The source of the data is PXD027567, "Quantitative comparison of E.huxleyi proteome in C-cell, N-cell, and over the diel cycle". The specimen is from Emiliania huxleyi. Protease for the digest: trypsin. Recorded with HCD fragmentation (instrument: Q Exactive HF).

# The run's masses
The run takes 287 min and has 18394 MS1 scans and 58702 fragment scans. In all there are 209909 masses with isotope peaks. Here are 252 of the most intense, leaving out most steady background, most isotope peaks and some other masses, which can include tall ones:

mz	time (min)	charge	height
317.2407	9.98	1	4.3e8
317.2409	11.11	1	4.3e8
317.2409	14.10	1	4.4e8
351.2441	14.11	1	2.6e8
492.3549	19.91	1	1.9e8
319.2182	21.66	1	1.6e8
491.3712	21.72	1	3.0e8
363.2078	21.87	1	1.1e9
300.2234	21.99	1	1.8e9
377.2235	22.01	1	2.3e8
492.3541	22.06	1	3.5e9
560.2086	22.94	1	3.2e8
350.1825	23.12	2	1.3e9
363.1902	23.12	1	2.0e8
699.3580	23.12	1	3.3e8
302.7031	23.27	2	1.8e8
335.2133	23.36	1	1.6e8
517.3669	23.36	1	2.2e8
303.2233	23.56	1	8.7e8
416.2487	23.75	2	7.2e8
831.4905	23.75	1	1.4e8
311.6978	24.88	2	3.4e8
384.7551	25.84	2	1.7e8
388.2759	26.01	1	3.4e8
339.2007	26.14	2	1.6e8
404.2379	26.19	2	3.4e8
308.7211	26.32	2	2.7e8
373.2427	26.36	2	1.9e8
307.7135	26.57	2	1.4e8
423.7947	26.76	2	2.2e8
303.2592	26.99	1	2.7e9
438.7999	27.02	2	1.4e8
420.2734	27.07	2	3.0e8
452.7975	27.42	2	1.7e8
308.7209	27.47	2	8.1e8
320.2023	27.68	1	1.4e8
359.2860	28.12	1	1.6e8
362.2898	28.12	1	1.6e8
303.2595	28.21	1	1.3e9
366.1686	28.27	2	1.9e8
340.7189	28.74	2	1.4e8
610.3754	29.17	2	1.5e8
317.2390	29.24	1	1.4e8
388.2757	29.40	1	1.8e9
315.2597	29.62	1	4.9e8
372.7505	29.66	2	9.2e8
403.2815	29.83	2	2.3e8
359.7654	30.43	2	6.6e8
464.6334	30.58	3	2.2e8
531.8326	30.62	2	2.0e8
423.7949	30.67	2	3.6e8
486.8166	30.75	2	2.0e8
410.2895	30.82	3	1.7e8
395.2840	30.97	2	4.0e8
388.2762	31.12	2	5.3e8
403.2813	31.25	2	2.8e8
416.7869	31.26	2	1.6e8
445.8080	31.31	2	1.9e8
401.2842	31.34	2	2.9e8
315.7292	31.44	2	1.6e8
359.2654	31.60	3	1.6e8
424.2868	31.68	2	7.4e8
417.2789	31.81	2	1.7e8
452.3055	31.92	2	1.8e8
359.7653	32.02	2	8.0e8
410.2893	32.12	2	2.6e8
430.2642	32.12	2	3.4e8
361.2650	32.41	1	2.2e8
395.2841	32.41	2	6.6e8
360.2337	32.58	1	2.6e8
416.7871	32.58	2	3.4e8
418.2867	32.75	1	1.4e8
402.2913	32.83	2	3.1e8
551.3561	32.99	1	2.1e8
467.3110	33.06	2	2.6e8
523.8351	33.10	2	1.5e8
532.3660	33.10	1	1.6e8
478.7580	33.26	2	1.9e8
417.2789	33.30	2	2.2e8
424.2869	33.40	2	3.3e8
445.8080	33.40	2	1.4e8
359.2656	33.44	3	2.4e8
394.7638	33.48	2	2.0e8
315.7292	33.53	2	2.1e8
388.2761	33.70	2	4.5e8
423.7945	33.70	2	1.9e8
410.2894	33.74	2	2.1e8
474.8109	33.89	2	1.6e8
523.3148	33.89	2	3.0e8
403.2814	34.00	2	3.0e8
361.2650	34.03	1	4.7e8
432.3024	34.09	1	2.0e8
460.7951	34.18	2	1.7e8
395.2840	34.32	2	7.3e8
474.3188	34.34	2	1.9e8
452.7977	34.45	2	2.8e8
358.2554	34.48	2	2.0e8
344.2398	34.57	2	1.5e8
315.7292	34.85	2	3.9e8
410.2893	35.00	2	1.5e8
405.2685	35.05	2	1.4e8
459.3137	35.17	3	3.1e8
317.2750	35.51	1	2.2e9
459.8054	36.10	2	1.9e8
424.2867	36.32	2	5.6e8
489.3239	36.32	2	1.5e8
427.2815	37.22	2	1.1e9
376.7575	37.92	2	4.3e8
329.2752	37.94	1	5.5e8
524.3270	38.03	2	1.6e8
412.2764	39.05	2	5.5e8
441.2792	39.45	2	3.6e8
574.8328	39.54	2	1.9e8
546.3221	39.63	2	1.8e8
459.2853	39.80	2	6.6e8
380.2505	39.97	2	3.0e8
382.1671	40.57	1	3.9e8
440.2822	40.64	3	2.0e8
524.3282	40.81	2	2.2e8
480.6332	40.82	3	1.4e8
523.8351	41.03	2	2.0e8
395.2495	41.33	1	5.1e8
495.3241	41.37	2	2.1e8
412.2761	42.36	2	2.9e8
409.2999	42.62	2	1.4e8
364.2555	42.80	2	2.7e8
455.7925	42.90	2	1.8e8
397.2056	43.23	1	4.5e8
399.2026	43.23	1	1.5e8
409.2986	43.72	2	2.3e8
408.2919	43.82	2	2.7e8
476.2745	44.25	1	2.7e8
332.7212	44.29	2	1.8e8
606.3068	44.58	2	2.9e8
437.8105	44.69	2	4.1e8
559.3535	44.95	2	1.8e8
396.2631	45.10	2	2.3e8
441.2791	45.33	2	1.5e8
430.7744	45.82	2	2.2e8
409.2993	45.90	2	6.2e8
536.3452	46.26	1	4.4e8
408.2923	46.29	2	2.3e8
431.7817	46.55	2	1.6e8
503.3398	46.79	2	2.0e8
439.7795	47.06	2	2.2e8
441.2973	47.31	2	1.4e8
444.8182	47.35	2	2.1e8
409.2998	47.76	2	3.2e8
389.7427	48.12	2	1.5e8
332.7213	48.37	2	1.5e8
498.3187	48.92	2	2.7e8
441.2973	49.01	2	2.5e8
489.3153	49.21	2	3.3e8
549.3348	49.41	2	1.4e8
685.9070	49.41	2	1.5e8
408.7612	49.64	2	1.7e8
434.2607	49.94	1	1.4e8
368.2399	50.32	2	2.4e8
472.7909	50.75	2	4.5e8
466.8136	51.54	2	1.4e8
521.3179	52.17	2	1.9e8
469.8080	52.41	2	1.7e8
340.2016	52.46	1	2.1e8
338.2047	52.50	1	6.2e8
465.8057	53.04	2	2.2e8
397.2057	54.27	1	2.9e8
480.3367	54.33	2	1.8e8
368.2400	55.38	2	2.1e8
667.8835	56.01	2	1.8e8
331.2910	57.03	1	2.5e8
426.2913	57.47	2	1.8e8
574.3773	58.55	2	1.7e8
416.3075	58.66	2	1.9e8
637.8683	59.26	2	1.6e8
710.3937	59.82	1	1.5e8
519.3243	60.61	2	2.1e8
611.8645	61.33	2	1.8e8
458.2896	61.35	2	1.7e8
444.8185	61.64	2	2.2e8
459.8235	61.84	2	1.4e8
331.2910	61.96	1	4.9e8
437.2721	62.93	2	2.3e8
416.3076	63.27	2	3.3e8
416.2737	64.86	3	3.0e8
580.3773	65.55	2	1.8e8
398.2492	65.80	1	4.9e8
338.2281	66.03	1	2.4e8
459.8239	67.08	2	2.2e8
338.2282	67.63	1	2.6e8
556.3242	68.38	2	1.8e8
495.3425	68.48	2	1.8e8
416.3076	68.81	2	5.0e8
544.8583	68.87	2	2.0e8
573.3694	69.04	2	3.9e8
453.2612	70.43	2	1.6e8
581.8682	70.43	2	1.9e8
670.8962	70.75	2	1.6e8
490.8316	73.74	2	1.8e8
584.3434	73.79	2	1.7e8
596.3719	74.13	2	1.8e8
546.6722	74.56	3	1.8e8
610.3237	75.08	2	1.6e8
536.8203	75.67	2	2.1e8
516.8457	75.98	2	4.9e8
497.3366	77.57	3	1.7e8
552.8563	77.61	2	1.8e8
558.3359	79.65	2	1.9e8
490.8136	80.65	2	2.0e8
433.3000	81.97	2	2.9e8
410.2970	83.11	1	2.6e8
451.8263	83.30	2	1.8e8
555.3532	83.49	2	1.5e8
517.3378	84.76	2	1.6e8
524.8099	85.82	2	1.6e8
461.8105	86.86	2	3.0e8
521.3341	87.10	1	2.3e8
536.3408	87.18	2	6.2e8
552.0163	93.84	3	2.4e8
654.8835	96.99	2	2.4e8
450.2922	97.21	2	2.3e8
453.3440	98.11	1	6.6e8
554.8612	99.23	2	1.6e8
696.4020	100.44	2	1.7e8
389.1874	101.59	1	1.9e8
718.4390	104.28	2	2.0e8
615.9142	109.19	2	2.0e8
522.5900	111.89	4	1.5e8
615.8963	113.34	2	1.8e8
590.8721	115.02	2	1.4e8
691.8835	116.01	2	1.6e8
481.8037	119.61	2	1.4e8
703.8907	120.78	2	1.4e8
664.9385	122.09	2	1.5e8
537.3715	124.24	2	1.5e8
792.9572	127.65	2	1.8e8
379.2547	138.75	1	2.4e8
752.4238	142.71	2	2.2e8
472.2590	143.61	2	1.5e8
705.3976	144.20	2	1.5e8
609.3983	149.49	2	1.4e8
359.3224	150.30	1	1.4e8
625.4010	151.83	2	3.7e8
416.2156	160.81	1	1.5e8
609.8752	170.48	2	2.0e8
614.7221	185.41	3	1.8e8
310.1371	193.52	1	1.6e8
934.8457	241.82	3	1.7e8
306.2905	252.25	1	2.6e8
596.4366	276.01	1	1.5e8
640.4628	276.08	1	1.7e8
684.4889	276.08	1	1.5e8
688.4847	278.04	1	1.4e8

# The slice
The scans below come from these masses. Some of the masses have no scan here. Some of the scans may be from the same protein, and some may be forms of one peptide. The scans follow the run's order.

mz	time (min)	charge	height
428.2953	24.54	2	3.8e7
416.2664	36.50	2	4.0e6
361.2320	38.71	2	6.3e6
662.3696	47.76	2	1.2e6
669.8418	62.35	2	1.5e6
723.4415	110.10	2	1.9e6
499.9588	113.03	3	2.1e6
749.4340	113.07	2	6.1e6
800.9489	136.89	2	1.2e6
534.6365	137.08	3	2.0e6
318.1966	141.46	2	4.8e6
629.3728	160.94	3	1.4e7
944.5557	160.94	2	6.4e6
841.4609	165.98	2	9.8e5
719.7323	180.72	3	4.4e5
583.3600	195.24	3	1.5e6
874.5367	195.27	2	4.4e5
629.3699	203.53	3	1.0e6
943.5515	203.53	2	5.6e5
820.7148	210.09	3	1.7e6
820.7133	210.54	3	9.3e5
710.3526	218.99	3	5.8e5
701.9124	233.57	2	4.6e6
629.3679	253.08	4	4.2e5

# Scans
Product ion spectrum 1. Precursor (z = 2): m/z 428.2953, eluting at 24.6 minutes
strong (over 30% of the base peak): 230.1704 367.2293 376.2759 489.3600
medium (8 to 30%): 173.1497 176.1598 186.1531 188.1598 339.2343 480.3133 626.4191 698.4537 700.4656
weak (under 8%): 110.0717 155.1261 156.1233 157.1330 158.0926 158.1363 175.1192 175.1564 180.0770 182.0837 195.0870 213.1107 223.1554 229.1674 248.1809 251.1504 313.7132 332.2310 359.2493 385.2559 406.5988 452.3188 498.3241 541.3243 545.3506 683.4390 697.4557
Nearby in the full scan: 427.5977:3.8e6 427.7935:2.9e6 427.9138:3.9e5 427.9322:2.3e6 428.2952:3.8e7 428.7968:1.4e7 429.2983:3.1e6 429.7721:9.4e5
ID: no confident match

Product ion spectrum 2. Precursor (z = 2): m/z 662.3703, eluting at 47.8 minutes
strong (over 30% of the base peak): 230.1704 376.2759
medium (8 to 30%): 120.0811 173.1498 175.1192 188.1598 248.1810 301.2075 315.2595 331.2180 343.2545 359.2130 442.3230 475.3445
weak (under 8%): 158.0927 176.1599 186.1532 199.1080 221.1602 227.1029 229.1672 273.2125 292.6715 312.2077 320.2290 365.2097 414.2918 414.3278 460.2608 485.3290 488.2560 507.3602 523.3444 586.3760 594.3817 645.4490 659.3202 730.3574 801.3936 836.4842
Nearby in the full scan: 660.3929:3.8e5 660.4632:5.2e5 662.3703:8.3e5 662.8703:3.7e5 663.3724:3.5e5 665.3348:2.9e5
ID: (tmt)-EEGNAAFK(tmt) [0.99]
Explained peaks:
230.17 → cleaved tag
376.28 → y1
359.21 → b1
120.08 → imm. F
331.22 → a1
523.34 → y2
659.32 → b4
488.26 → b2
730.36 → b5
801.39 → b6
460.26 → a2
594.38 → y3
836.48 → y6

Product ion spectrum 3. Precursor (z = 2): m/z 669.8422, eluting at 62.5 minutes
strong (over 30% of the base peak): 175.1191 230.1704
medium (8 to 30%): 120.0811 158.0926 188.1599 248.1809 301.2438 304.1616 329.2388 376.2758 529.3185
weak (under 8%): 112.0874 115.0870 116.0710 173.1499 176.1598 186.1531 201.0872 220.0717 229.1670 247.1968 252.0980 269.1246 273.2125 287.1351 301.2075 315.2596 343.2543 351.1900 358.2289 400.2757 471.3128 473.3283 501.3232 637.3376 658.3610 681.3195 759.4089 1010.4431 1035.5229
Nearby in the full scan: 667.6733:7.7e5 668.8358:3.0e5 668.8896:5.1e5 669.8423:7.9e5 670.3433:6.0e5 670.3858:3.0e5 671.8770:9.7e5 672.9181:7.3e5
ID: (tmt)-VAEETFEER [0.99]
Explained peaks:
230.17 → cleaved tag
175.12 → y1
304.16 → y2
329.24 → b1
301.24 → a1
120.08 → imm. F
158.09 → y1-NH3
529.32 → b3
658.36 → b4
400.28 → b2
759.41 → b5
1010.44 → y8
287.14 → y2-NH3
112.09 → imm. R-NH3
1035.52 → b7
681.32 → y5
501.32 → a3
201.09 → internal-AE

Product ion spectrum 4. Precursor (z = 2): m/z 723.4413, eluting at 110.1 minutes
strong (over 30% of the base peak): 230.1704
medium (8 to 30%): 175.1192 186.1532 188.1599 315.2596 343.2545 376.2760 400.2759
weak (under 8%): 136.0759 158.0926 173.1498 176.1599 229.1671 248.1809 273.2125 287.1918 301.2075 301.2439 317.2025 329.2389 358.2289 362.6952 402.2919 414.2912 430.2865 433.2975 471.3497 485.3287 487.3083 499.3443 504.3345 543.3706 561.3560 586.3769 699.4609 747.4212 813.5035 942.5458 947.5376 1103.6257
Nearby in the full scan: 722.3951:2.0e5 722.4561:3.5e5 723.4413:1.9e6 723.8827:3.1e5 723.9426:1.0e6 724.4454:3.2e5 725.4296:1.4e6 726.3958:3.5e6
ID: (tmt)-LGVSLNEQK(tmt) [0.99]
Explained peaks:
230.17 → cleaved tag
376.28 → y1
400.28 → b2
343.25 → b1
315.26 → a1
499.34 → b3
504.33 → y2
471.35 → a3
586.38 → b4
487.31 → y2-NH3
947.54 → y6
699.46 → b5
1103.63 → y8
747.42 → y4
942.55 → b7
813.50 → b6

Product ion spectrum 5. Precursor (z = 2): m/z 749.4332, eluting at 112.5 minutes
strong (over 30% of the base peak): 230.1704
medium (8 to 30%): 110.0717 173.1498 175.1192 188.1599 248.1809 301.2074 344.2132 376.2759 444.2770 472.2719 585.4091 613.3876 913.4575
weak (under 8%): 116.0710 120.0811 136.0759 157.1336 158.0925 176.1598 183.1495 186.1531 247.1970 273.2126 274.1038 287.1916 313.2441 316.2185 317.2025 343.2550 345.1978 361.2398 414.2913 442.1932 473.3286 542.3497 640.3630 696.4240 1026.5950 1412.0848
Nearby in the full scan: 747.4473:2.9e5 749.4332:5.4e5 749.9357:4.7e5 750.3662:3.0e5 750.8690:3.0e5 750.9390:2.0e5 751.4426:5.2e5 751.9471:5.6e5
ID: (tmt)-GGQPATGDLIAIR [0.99]
Explained peaks:
230.17 → cleaved tag
175.12 → y1
585.41 → y5
472.27 → b3
444.28 → a3
913.46 → b8
344.21 → b2
287.19 → b1
1026.60 → y10
158.09 → y1-NH3
640.36 → b5
316.22 → a2
274.10 → internal-TGD
442.19 → internal-PATGD

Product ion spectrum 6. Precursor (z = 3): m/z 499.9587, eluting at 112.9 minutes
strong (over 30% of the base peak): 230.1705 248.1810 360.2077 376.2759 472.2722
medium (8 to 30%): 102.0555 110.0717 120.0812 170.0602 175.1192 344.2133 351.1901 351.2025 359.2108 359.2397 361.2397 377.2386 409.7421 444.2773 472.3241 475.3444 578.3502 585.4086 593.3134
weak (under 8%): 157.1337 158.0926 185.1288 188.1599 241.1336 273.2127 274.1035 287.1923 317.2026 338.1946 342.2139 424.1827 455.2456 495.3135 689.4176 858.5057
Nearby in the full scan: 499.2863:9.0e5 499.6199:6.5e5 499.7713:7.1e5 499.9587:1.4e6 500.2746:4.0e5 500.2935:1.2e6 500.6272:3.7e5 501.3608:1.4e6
Same neutral mass as scan 5, in a different charge state and at about the same time. The peaks in common include that scan's b1, b2, b3, y1 and y5.
ID: (tmt)-GGQPATGDLIAIR [0.99]
Explained peaks:
472.27 → b3
230.17 → cleaved tag
444.28 → a3
175.12 → y1
344.21 → b2
585.41 → y5
472.32 → y4
359.24 → y3
158.09 → y1-NH3
274.10 → internal-TGD
455.25 → b3-NH3
858.51 → y8
287.19 → b1
342.21 → y3-NH3

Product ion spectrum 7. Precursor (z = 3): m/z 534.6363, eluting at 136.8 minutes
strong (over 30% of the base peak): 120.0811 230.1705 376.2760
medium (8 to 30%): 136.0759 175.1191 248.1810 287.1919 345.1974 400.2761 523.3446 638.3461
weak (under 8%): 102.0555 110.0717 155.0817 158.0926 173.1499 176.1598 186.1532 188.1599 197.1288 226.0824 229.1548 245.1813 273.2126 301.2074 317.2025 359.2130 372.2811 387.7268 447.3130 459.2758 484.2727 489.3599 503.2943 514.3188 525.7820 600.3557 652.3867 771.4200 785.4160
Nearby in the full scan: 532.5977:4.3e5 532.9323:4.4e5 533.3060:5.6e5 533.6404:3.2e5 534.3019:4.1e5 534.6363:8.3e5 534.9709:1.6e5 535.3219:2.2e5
ID: (tmt)-GLNQEIVDQISR isolated at M+1 [0.80]; or something unlisted [0.20]
Explained peaks:
230.17 → cleaved tag
175.12 → y1
400.28 → b2
287.19 → b1
514.32 → b3
102.06 → imm. E
503.29 → y4
771.42 → b5
158.09 → y1-NH3
372.28 → a2

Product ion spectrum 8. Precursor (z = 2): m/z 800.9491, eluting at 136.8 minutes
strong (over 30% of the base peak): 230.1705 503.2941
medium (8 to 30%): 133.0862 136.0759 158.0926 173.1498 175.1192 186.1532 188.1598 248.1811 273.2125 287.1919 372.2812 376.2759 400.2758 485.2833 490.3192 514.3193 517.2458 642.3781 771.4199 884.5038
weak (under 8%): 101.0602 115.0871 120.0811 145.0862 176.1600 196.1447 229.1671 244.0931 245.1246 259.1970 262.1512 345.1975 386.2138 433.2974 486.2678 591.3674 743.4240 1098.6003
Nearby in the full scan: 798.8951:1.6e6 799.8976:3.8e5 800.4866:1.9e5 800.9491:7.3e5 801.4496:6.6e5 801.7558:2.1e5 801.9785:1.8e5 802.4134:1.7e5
ID: (tmt)-GLNQEIVDQISR [0.99]
Explained peaks:
230.17 → cleaved tag
503.29 → y4
175.12 → y1
287.19 → b1
771.42 → b5
400.28 → b2
158.09 → y1-NH3
884.50 → b6
372.28 → a2
485.28 → y4-H2O
514.32 → b3
642.38 → b4
245.12 → y2-NH3
486.27 → y4-NH3
244.09 → internal-DQ
259.20 → a1
743.42 → a5
1098.60 → b8
262.15 → y2

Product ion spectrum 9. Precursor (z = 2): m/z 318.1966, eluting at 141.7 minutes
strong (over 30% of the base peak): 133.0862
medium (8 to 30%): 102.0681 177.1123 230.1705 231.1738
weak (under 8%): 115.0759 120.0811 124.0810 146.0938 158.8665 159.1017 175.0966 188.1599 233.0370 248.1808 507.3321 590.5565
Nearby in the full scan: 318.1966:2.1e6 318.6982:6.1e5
ID: unassigned

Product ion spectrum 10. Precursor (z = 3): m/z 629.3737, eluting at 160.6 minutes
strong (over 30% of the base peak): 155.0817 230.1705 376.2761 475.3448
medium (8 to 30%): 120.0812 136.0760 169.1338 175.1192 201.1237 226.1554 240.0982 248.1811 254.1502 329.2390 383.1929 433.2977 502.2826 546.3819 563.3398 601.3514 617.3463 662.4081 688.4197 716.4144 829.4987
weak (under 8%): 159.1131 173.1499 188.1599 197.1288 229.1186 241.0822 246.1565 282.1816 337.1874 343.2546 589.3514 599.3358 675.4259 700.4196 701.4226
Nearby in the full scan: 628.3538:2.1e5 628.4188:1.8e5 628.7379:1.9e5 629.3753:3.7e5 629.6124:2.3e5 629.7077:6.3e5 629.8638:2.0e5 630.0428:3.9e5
ID: (tmt)-VGSGSVLPGVEEAVK(tmt) [0.99]
Explained peaks:
230.17 → cleaved tag
376.28 → y1
475.34 → y2
617.35 → b5
716.41 → b6
254.15 → internal-PGV
546.38 → y3
829.50 → b7
383.19 → internal-PGVE
688.42 → a6
329.24 → b1
599.34 → b5-H2O
675.43 → y4
589.35 → a5

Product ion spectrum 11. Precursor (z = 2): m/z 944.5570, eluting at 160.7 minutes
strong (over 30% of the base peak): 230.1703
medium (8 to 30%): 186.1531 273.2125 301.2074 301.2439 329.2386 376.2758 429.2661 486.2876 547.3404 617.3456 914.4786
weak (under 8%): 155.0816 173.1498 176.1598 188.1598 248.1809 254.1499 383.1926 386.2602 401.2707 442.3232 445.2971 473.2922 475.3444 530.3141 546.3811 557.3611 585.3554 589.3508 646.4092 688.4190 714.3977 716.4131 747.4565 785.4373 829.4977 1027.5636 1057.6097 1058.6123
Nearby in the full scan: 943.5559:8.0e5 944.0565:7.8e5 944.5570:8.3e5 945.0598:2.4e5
ID: (tmt)-VGSGSVLPGVEEAVK(tmt) isolated at M+2 [0.99]
Explained peaks:
230.17 → cleaved tag
376.28 → y1
617.35 → b5
329.24 → b1
301.24 → a1
716.41 → b6
1058.61 → y8 isotope
829.50 → b7
475.34 → y2
589.35 → a5
546.38 → y3
1057.61 → y8
688.42 → a6
386.26 → b2
473.29 → b3
530.31 → b4
383.19 → internal-PGVE
254.15 → internal-PGV
445.30 → a3
Probable second peptide in the scan: (tmt)-AQGVEAELITVGNK(tmt) (2+, m/z 944.05): b2 429.27, b3 486.29, y3 547.34, b4 585.36, y4 646.41, b5 714.40, y5 747.46, b6 785.44, b7 914.48, b8 1027.56

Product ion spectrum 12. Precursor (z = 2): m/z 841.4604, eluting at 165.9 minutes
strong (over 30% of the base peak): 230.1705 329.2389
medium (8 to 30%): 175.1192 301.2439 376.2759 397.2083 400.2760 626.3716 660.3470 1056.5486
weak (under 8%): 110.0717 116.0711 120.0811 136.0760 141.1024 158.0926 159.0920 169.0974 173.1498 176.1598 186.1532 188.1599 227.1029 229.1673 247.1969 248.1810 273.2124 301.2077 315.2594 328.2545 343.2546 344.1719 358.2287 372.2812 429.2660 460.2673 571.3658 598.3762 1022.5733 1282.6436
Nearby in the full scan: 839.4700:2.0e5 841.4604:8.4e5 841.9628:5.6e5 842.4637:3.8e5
ID: no reliable match

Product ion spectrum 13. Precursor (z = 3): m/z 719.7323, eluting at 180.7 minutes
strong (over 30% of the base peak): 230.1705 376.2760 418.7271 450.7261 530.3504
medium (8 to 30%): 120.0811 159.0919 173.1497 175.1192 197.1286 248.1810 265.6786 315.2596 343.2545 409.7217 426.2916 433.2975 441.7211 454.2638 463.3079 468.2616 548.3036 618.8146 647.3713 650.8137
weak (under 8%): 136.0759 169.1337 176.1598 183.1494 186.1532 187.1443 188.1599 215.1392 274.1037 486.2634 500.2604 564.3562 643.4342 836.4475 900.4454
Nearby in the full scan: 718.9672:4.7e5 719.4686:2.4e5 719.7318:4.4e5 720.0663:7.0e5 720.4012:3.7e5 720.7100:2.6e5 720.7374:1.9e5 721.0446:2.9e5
ID: (tmt)-LM(ox)HTGDVWDLTIPGK(tmt) [0.99]
Explained peaks:
230.17 → cleaved tag
530.35 → y3
376.28 → y1
450.73 → b6 2+
433.30 → y2
343.25 → b1
159.09 → imm. W
650.81 → b9 2+
315.26 → a1
441.72 → b6-H2O 2+
265.68 → y3 2+
197.13 → internal-LT-H2O
426.29 → b2-CH4SO
500.26 → b7 2+
274.10 → internal-TGD
215.14 → internal-LT
900.45 → b6
836.45 → b6-CH4SO
187.14 → internal-LT-CO
643.43 → y4

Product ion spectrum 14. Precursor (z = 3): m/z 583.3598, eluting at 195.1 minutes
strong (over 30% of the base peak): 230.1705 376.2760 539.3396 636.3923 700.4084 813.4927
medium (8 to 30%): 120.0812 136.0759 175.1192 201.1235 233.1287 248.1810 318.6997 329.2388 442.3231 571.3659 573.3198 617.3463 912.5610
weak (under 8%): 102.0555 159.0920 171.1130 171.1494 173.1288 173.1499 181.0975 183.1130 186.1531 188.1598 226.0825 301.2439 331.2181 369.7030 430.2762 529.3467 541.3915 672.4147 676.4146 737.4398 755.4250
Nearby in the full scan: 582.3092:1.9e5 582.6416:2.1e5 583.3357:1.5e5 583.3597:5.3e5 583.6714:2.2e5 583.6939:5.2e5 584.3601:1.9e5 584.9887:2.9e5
ID: (tmt)-VLEEIVVTPYK(tmt) [0.99]
Explained peaks:
230.17 → cleaved tag
376.28 → y1
700.41 → b4
636.39 → y3
539.34 → y2
813.49 → b5
318.70 → y3 2+
571.37 → b3
329.24 → b1
136.08 → imm. Y
442.32 → b2
912.56 → b6
201.12 → internal-VT
672.41 → a4
301.24 → a1
737.44 → y4
102.06 → imm. E
173.13 → internal-VT-CO
183.11 → internal-VT-H2O
Probable second peptide in the scan: (tmt)-TATNVNELFVAIAR (3+, m/z 583.34): y1 175.12, y4 430.28, y5 529.35, b4 617.35, y6 676.41

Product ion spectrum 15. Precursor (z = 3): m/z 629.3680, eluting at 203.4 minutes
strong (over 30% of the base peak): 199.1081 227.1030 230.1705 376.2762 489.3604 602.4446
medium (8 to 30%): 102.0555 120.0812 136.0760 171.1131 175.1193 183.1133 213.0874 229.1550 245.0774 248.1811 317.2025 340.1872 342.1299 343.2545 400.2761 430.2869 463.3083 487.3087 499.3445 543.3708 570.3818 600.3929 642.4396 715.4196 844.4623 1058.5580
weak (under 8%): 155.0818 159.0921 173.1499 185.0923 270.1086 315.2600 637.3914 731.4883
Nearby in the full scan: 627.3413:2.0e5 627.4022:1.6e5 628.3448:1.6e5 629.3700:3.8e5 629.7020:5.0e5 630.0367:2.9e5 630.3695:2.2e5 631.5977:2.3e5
ID: (tmt)-LGSLDEVDPELLK(tmt) [0.99]
Explained peaks:
376.28 → y1
230.17 → cleaved tag
489.36 → y2
602.44 → y3
715.42 → b5
487.31 → b3
102.06 → imm. E
844.46 → b6
343.25 → b1
340.19 → internal-PEL
400.28 → b2
342.13 → internal-DPE
1058.56 → b8
600.39 → b4
315.26 → a1
731.49 → y4

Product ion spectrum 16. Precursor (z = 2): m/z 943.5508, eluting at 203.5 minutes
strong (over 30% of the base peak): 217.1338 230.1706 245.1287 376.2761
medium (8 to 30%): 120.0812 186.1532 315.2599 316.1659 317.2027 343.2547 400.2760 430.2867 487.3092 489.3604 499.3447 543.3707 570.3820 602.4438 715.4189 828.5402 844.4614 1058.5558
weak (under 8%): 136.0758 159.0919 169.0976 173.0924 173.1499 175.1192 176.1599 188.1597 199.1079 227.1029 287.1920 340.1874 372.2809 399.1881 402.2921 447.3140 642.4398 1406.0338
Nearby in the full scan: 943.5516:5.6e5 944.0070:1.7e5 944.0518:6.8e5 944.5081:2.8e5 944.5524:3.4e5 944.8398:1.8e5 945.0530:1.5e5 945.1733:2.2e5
Same neutral mass as scan 15, in a different charge state and at about the same time. Recurring here: that scan's b2, b3, b5, b6, b8, y1, y2 and y3.
ID: (tmt)-LGSLDEVDPELLK(tmt) [0.99]
Explained peaks:
230.17 → cleaved tag
376.28 → y1
828.54 → y5
400.28 → b2
343.25 → b1
715.42 → b5
1058.56 → b8
315.26 → a1
487.31 → b3
489.36 → y2
602.44 → y3
844.46 → b6
340.19 → internal-PEL
372.28 → a2

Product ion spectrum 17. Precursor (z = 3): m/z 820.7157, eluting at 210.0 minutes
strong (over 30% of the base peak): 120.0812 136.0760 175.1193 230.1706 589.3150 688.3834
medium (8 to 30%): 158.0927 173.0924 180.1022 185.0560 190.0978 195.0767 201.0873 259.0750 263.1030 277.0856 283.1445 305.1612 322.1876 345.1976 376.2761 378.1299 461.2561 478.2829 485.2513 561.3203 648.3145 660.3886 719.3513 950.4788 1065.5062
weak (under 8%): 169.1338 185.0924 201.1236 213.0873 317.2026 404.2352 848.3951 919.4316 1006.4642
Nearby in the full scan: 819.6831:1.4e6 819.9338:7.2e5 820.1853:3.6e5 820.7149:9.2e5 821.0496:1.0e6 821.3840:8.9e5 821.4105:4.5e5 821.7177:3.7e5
ID: (tmt)-SSGQVFDDIM(ox)ESAEAYYFR [0.99]
Explained peaks:
120.08 → imm. F
589.32 → b4
230.17 → cleaved tag
688.38 → b5
175.12 → y1
136.08 → imm. Y
485.25 → y3
322.19 → y2
1065.51 → b8
378.13 → internal-FDD
561.32 → a4
259.08 → internal-M(ox)E-H2O
461.26 → b3
648.31 → y4
719.35 → y5
263.10 → internal-FD
277.09 → internal-M(ox)E
305.16 → y2-NH3
660.39 → a5
158.09 → y1-NH3
201.09 → internal-AE
173.09 → internal-AE-CO
950.48 → b7
848.40 → y6
404.24 → b2
919.43 → y7
317.20 → b1
1006.46 → y8

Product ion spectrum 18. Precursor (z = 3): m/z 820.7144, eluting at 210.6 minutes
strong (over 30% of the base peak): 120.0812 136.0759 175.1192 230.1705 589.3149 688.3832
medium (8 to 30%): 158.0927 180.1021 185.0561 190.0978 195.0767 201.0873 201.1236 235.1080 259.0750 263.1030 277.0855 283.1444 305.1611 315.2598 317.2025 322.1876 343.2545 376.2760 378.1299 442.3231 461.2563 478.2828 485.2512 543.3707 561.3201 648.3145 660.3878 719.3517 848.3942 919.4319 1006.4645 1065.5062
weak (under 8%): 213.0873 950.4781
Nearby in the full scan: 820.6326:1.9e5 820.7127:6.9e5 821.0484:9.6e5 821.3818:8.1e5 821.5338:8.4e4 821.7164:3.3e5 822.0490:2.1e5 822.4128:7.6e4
The same precursor as scan 17. The peaks in common include that scan's y1, y2, y3, y4, y5, y6, y7 and y8.
ID: (tmt)-SSGQVFDDIM(ox)ESAEAYYFR [0.99]
Explained peaks:
120.08 → imm. F
589.31 → b4
230.17 → cleaved tag
688.38 → b5
175.12 → y1
136.08 → imm. Y
322.19 → y2
1065.51 → b8
485.25 → y3
378.13 → internal-FDD
259.08 → internal-M(ox)E-H2O
263.10 → internal-FD
561.32 → a4
648.31 → y4
277.09 → internal-M(ox)E
461.26 → b3
719.35 → y5
305.16 → y2-NH3
660.39 → a5
158.09 → y1-NH3
201.09 → internal-AE
317.20 → b1
848.39 → y6
919.43 → y7
1006.46 → y8
235.11 → internal-AY
950.48 → b7

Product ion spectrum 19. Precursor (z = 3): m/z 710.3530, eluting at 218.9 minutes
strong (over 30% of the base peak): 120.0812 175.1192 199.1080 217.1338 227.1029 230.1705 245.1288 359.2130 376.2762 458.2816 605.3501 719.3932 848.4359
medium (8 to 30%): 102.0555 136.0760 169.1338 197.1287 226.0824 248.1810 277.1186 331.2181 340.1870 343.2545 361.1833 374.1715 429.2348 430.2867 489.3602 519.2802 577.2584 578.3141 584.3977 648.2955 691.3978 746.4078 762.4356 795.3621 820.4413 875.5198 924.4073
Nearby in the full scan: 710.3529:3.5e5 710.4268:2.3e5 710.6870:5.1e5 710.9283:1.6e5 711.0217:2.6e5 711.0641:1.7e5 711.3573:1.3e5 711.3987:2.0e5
ID: (tmt)-EVFNELPFEFASEADR [0.99]
Explained peaks:
120.08 → imm. F
230.17 → cleaved tag
217.13 → internal-PF-CO
175.12 → y1
458.28 → b2
245.13 → internal-PF
359.21 → b1
848.44 → b5
719.39 → b4
605.35 → b3
340.19 → internal-ELP
102.06 → imm. E
374.17 → internal-PFE
577.26 → y5
361.18 → y3
795.36 → y7
691.40 → a4
924.41 → y8
648.30 → y6
430.29 → a2
277.12 → internal-FE
331.22 → a1
820.44 → a5

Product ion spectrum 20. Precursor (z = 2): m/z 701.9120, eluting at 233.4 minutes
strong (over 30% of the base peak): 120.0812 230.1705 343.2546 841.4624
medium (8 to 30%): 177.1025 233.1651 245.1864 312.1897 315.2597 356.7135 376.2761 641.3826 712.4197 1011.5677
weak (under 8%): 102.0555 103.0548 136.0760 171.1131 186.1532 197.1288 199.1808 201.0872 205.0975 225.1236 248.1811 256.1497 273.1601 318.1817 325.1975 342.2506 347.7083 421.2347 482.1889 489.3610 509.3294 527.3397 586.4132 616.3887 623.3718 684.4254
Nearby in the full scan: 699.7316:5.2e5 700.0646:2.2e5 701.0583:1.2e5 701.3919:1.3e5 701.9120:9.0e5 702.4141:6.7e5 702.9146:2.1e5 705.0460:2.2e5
ID: (tmt)-IPSNAEIGFLL [0.99]
Explained peaks:
120.08 → imm. F
230.17 → cleaved tag
343.25 → b1
841.46 → b6
641.38 → b4
315.26 → a1
245.19 → y2
712.42 → b5
177.10 → internal-GF-CO
1011.57 → b8
201.09 → internal-AE
205.10 → internal-GF
102.06 → imm. E
527.34 → b3
318.18 → internal-IGF
509.33 → b3-H2O
171.11 → internal-IG
684.43 → a5
623.37 → b4-H2O

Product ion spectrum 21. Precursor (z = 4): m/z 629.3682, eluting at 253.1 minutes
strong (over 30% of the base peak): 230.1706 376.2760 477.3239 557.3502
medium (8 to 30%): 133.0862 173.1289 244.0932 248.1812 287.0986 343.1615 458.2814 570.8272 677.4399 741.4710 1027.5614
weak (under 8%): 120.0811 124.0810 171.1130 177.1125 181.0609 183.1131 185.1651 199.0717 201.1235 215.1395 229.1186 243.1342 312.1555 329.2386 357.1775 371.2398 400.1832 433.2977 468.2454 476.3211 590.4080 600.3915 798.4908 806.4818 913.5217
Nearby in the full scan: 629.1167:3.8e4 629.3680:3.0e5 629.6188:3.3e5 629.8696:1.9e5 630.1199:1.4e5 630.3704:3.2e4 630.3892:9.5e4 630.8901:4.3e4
ID: no peptide assigned

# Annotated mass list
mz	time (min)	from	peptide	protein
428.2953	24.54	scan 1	unknown	-
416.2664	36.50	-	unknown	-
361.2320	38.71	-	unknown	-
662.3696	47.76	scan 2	(tmt)-EEGNAAFK(tmt)	Uncharacterized protein (A0A7S3U333)
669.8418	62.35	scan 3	(tmt)-VAEETFEER	Uncharacterized protein (A0A7S3U333)
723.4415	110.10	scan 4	(tmt)-LGVSLNEQK(tmt)	ycf24
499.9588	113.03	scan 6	(tmt)-GGQPATGDLIAIR	peptidylprolyl isomerase (R1BUK7)
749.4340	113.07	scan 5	(tmt)-GGQPATGDLIAIR	peptidylprolyl isomerase (R1BUK7)
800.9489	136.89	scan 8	(tmt)-GLNQEIVDQISR	ycf24
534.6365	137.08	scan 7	(tmt)-GLNQEIVDQISR isolated at M+1 (uncertain)	ycf24, if the peptide is right
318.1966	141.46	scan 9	unknown	-
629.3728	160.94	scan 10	(tmt)-VGSGSVLPGVEEAVK(tmt)	peptidylprolyl isomerase (R1BUK7)
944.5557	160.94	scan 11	(tmt)-VGSGSVLPGVEEAVK(tmt) isolated at M+2	peptidylprolyl isomerase (R1BUK7)
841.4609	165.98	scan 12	unknown	-
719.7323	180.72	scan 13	(tmt)-LM(ox)HTGDVWDLTIPGK(tmt)	peptidylprolyl isomerase (R1BUK7)
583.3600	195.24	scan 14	(tmt)-VLEEIVVTPYK(tmt)	ycf24
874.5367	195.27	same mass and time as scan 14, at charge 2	(tmt)-VLEEIVVTPYK(tmt)	ycf24
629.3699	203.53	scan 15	(tmt)-LGSLDEVDPELLK(tmt)	ycf24
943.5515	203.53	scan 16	(tmt)-LGSLDEVDPELLK(tmt)	ycf24
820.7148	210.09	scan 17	(tmt)-SSGQVFDDIM(ox)ESAEAYYFR	peptidylprolyl isomerase (R1BUK7)
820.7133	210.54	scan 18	(tmt)-SSGQVFDDIM(ox)ESAEAYYFR	peptidylprolyl isomerase (R1BUK7)
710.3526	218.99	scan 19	(tmt)-EVFNELPFEFASEADR	ycf24
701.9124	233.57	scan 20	(tmt)-IPSNAEIGFLL	peptidylprolyl isomerase (R1BUK7)
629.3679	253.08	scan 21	unknown	-

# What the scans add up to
- Scans 2 and 3: 2 peptides of Uncharacterized protein (EHUX00137_LOCUS48355, A0A7S3U333). These scans cover residues 36-43 and 182-190 of its 274 residues.
- Scans 4, 8, 14, 15, 16 and 19: 5 peptides of ABC transporter (ycf24, Q4G3E3). These scans cover residues 11-21, 36-47, 99-111, 116-124 and 459-474 of its 485 residues. Scan 7 may belong here too.
- Scans 5, 6, 10, 11, 13, 17, 18 and 20: 5 peptides of peptidylprolyl isomerase (EMIHUDRAFT_48468, R1BUK7). These scans cover residues 12-24, 31-79 and 96-106 of its 124 residues.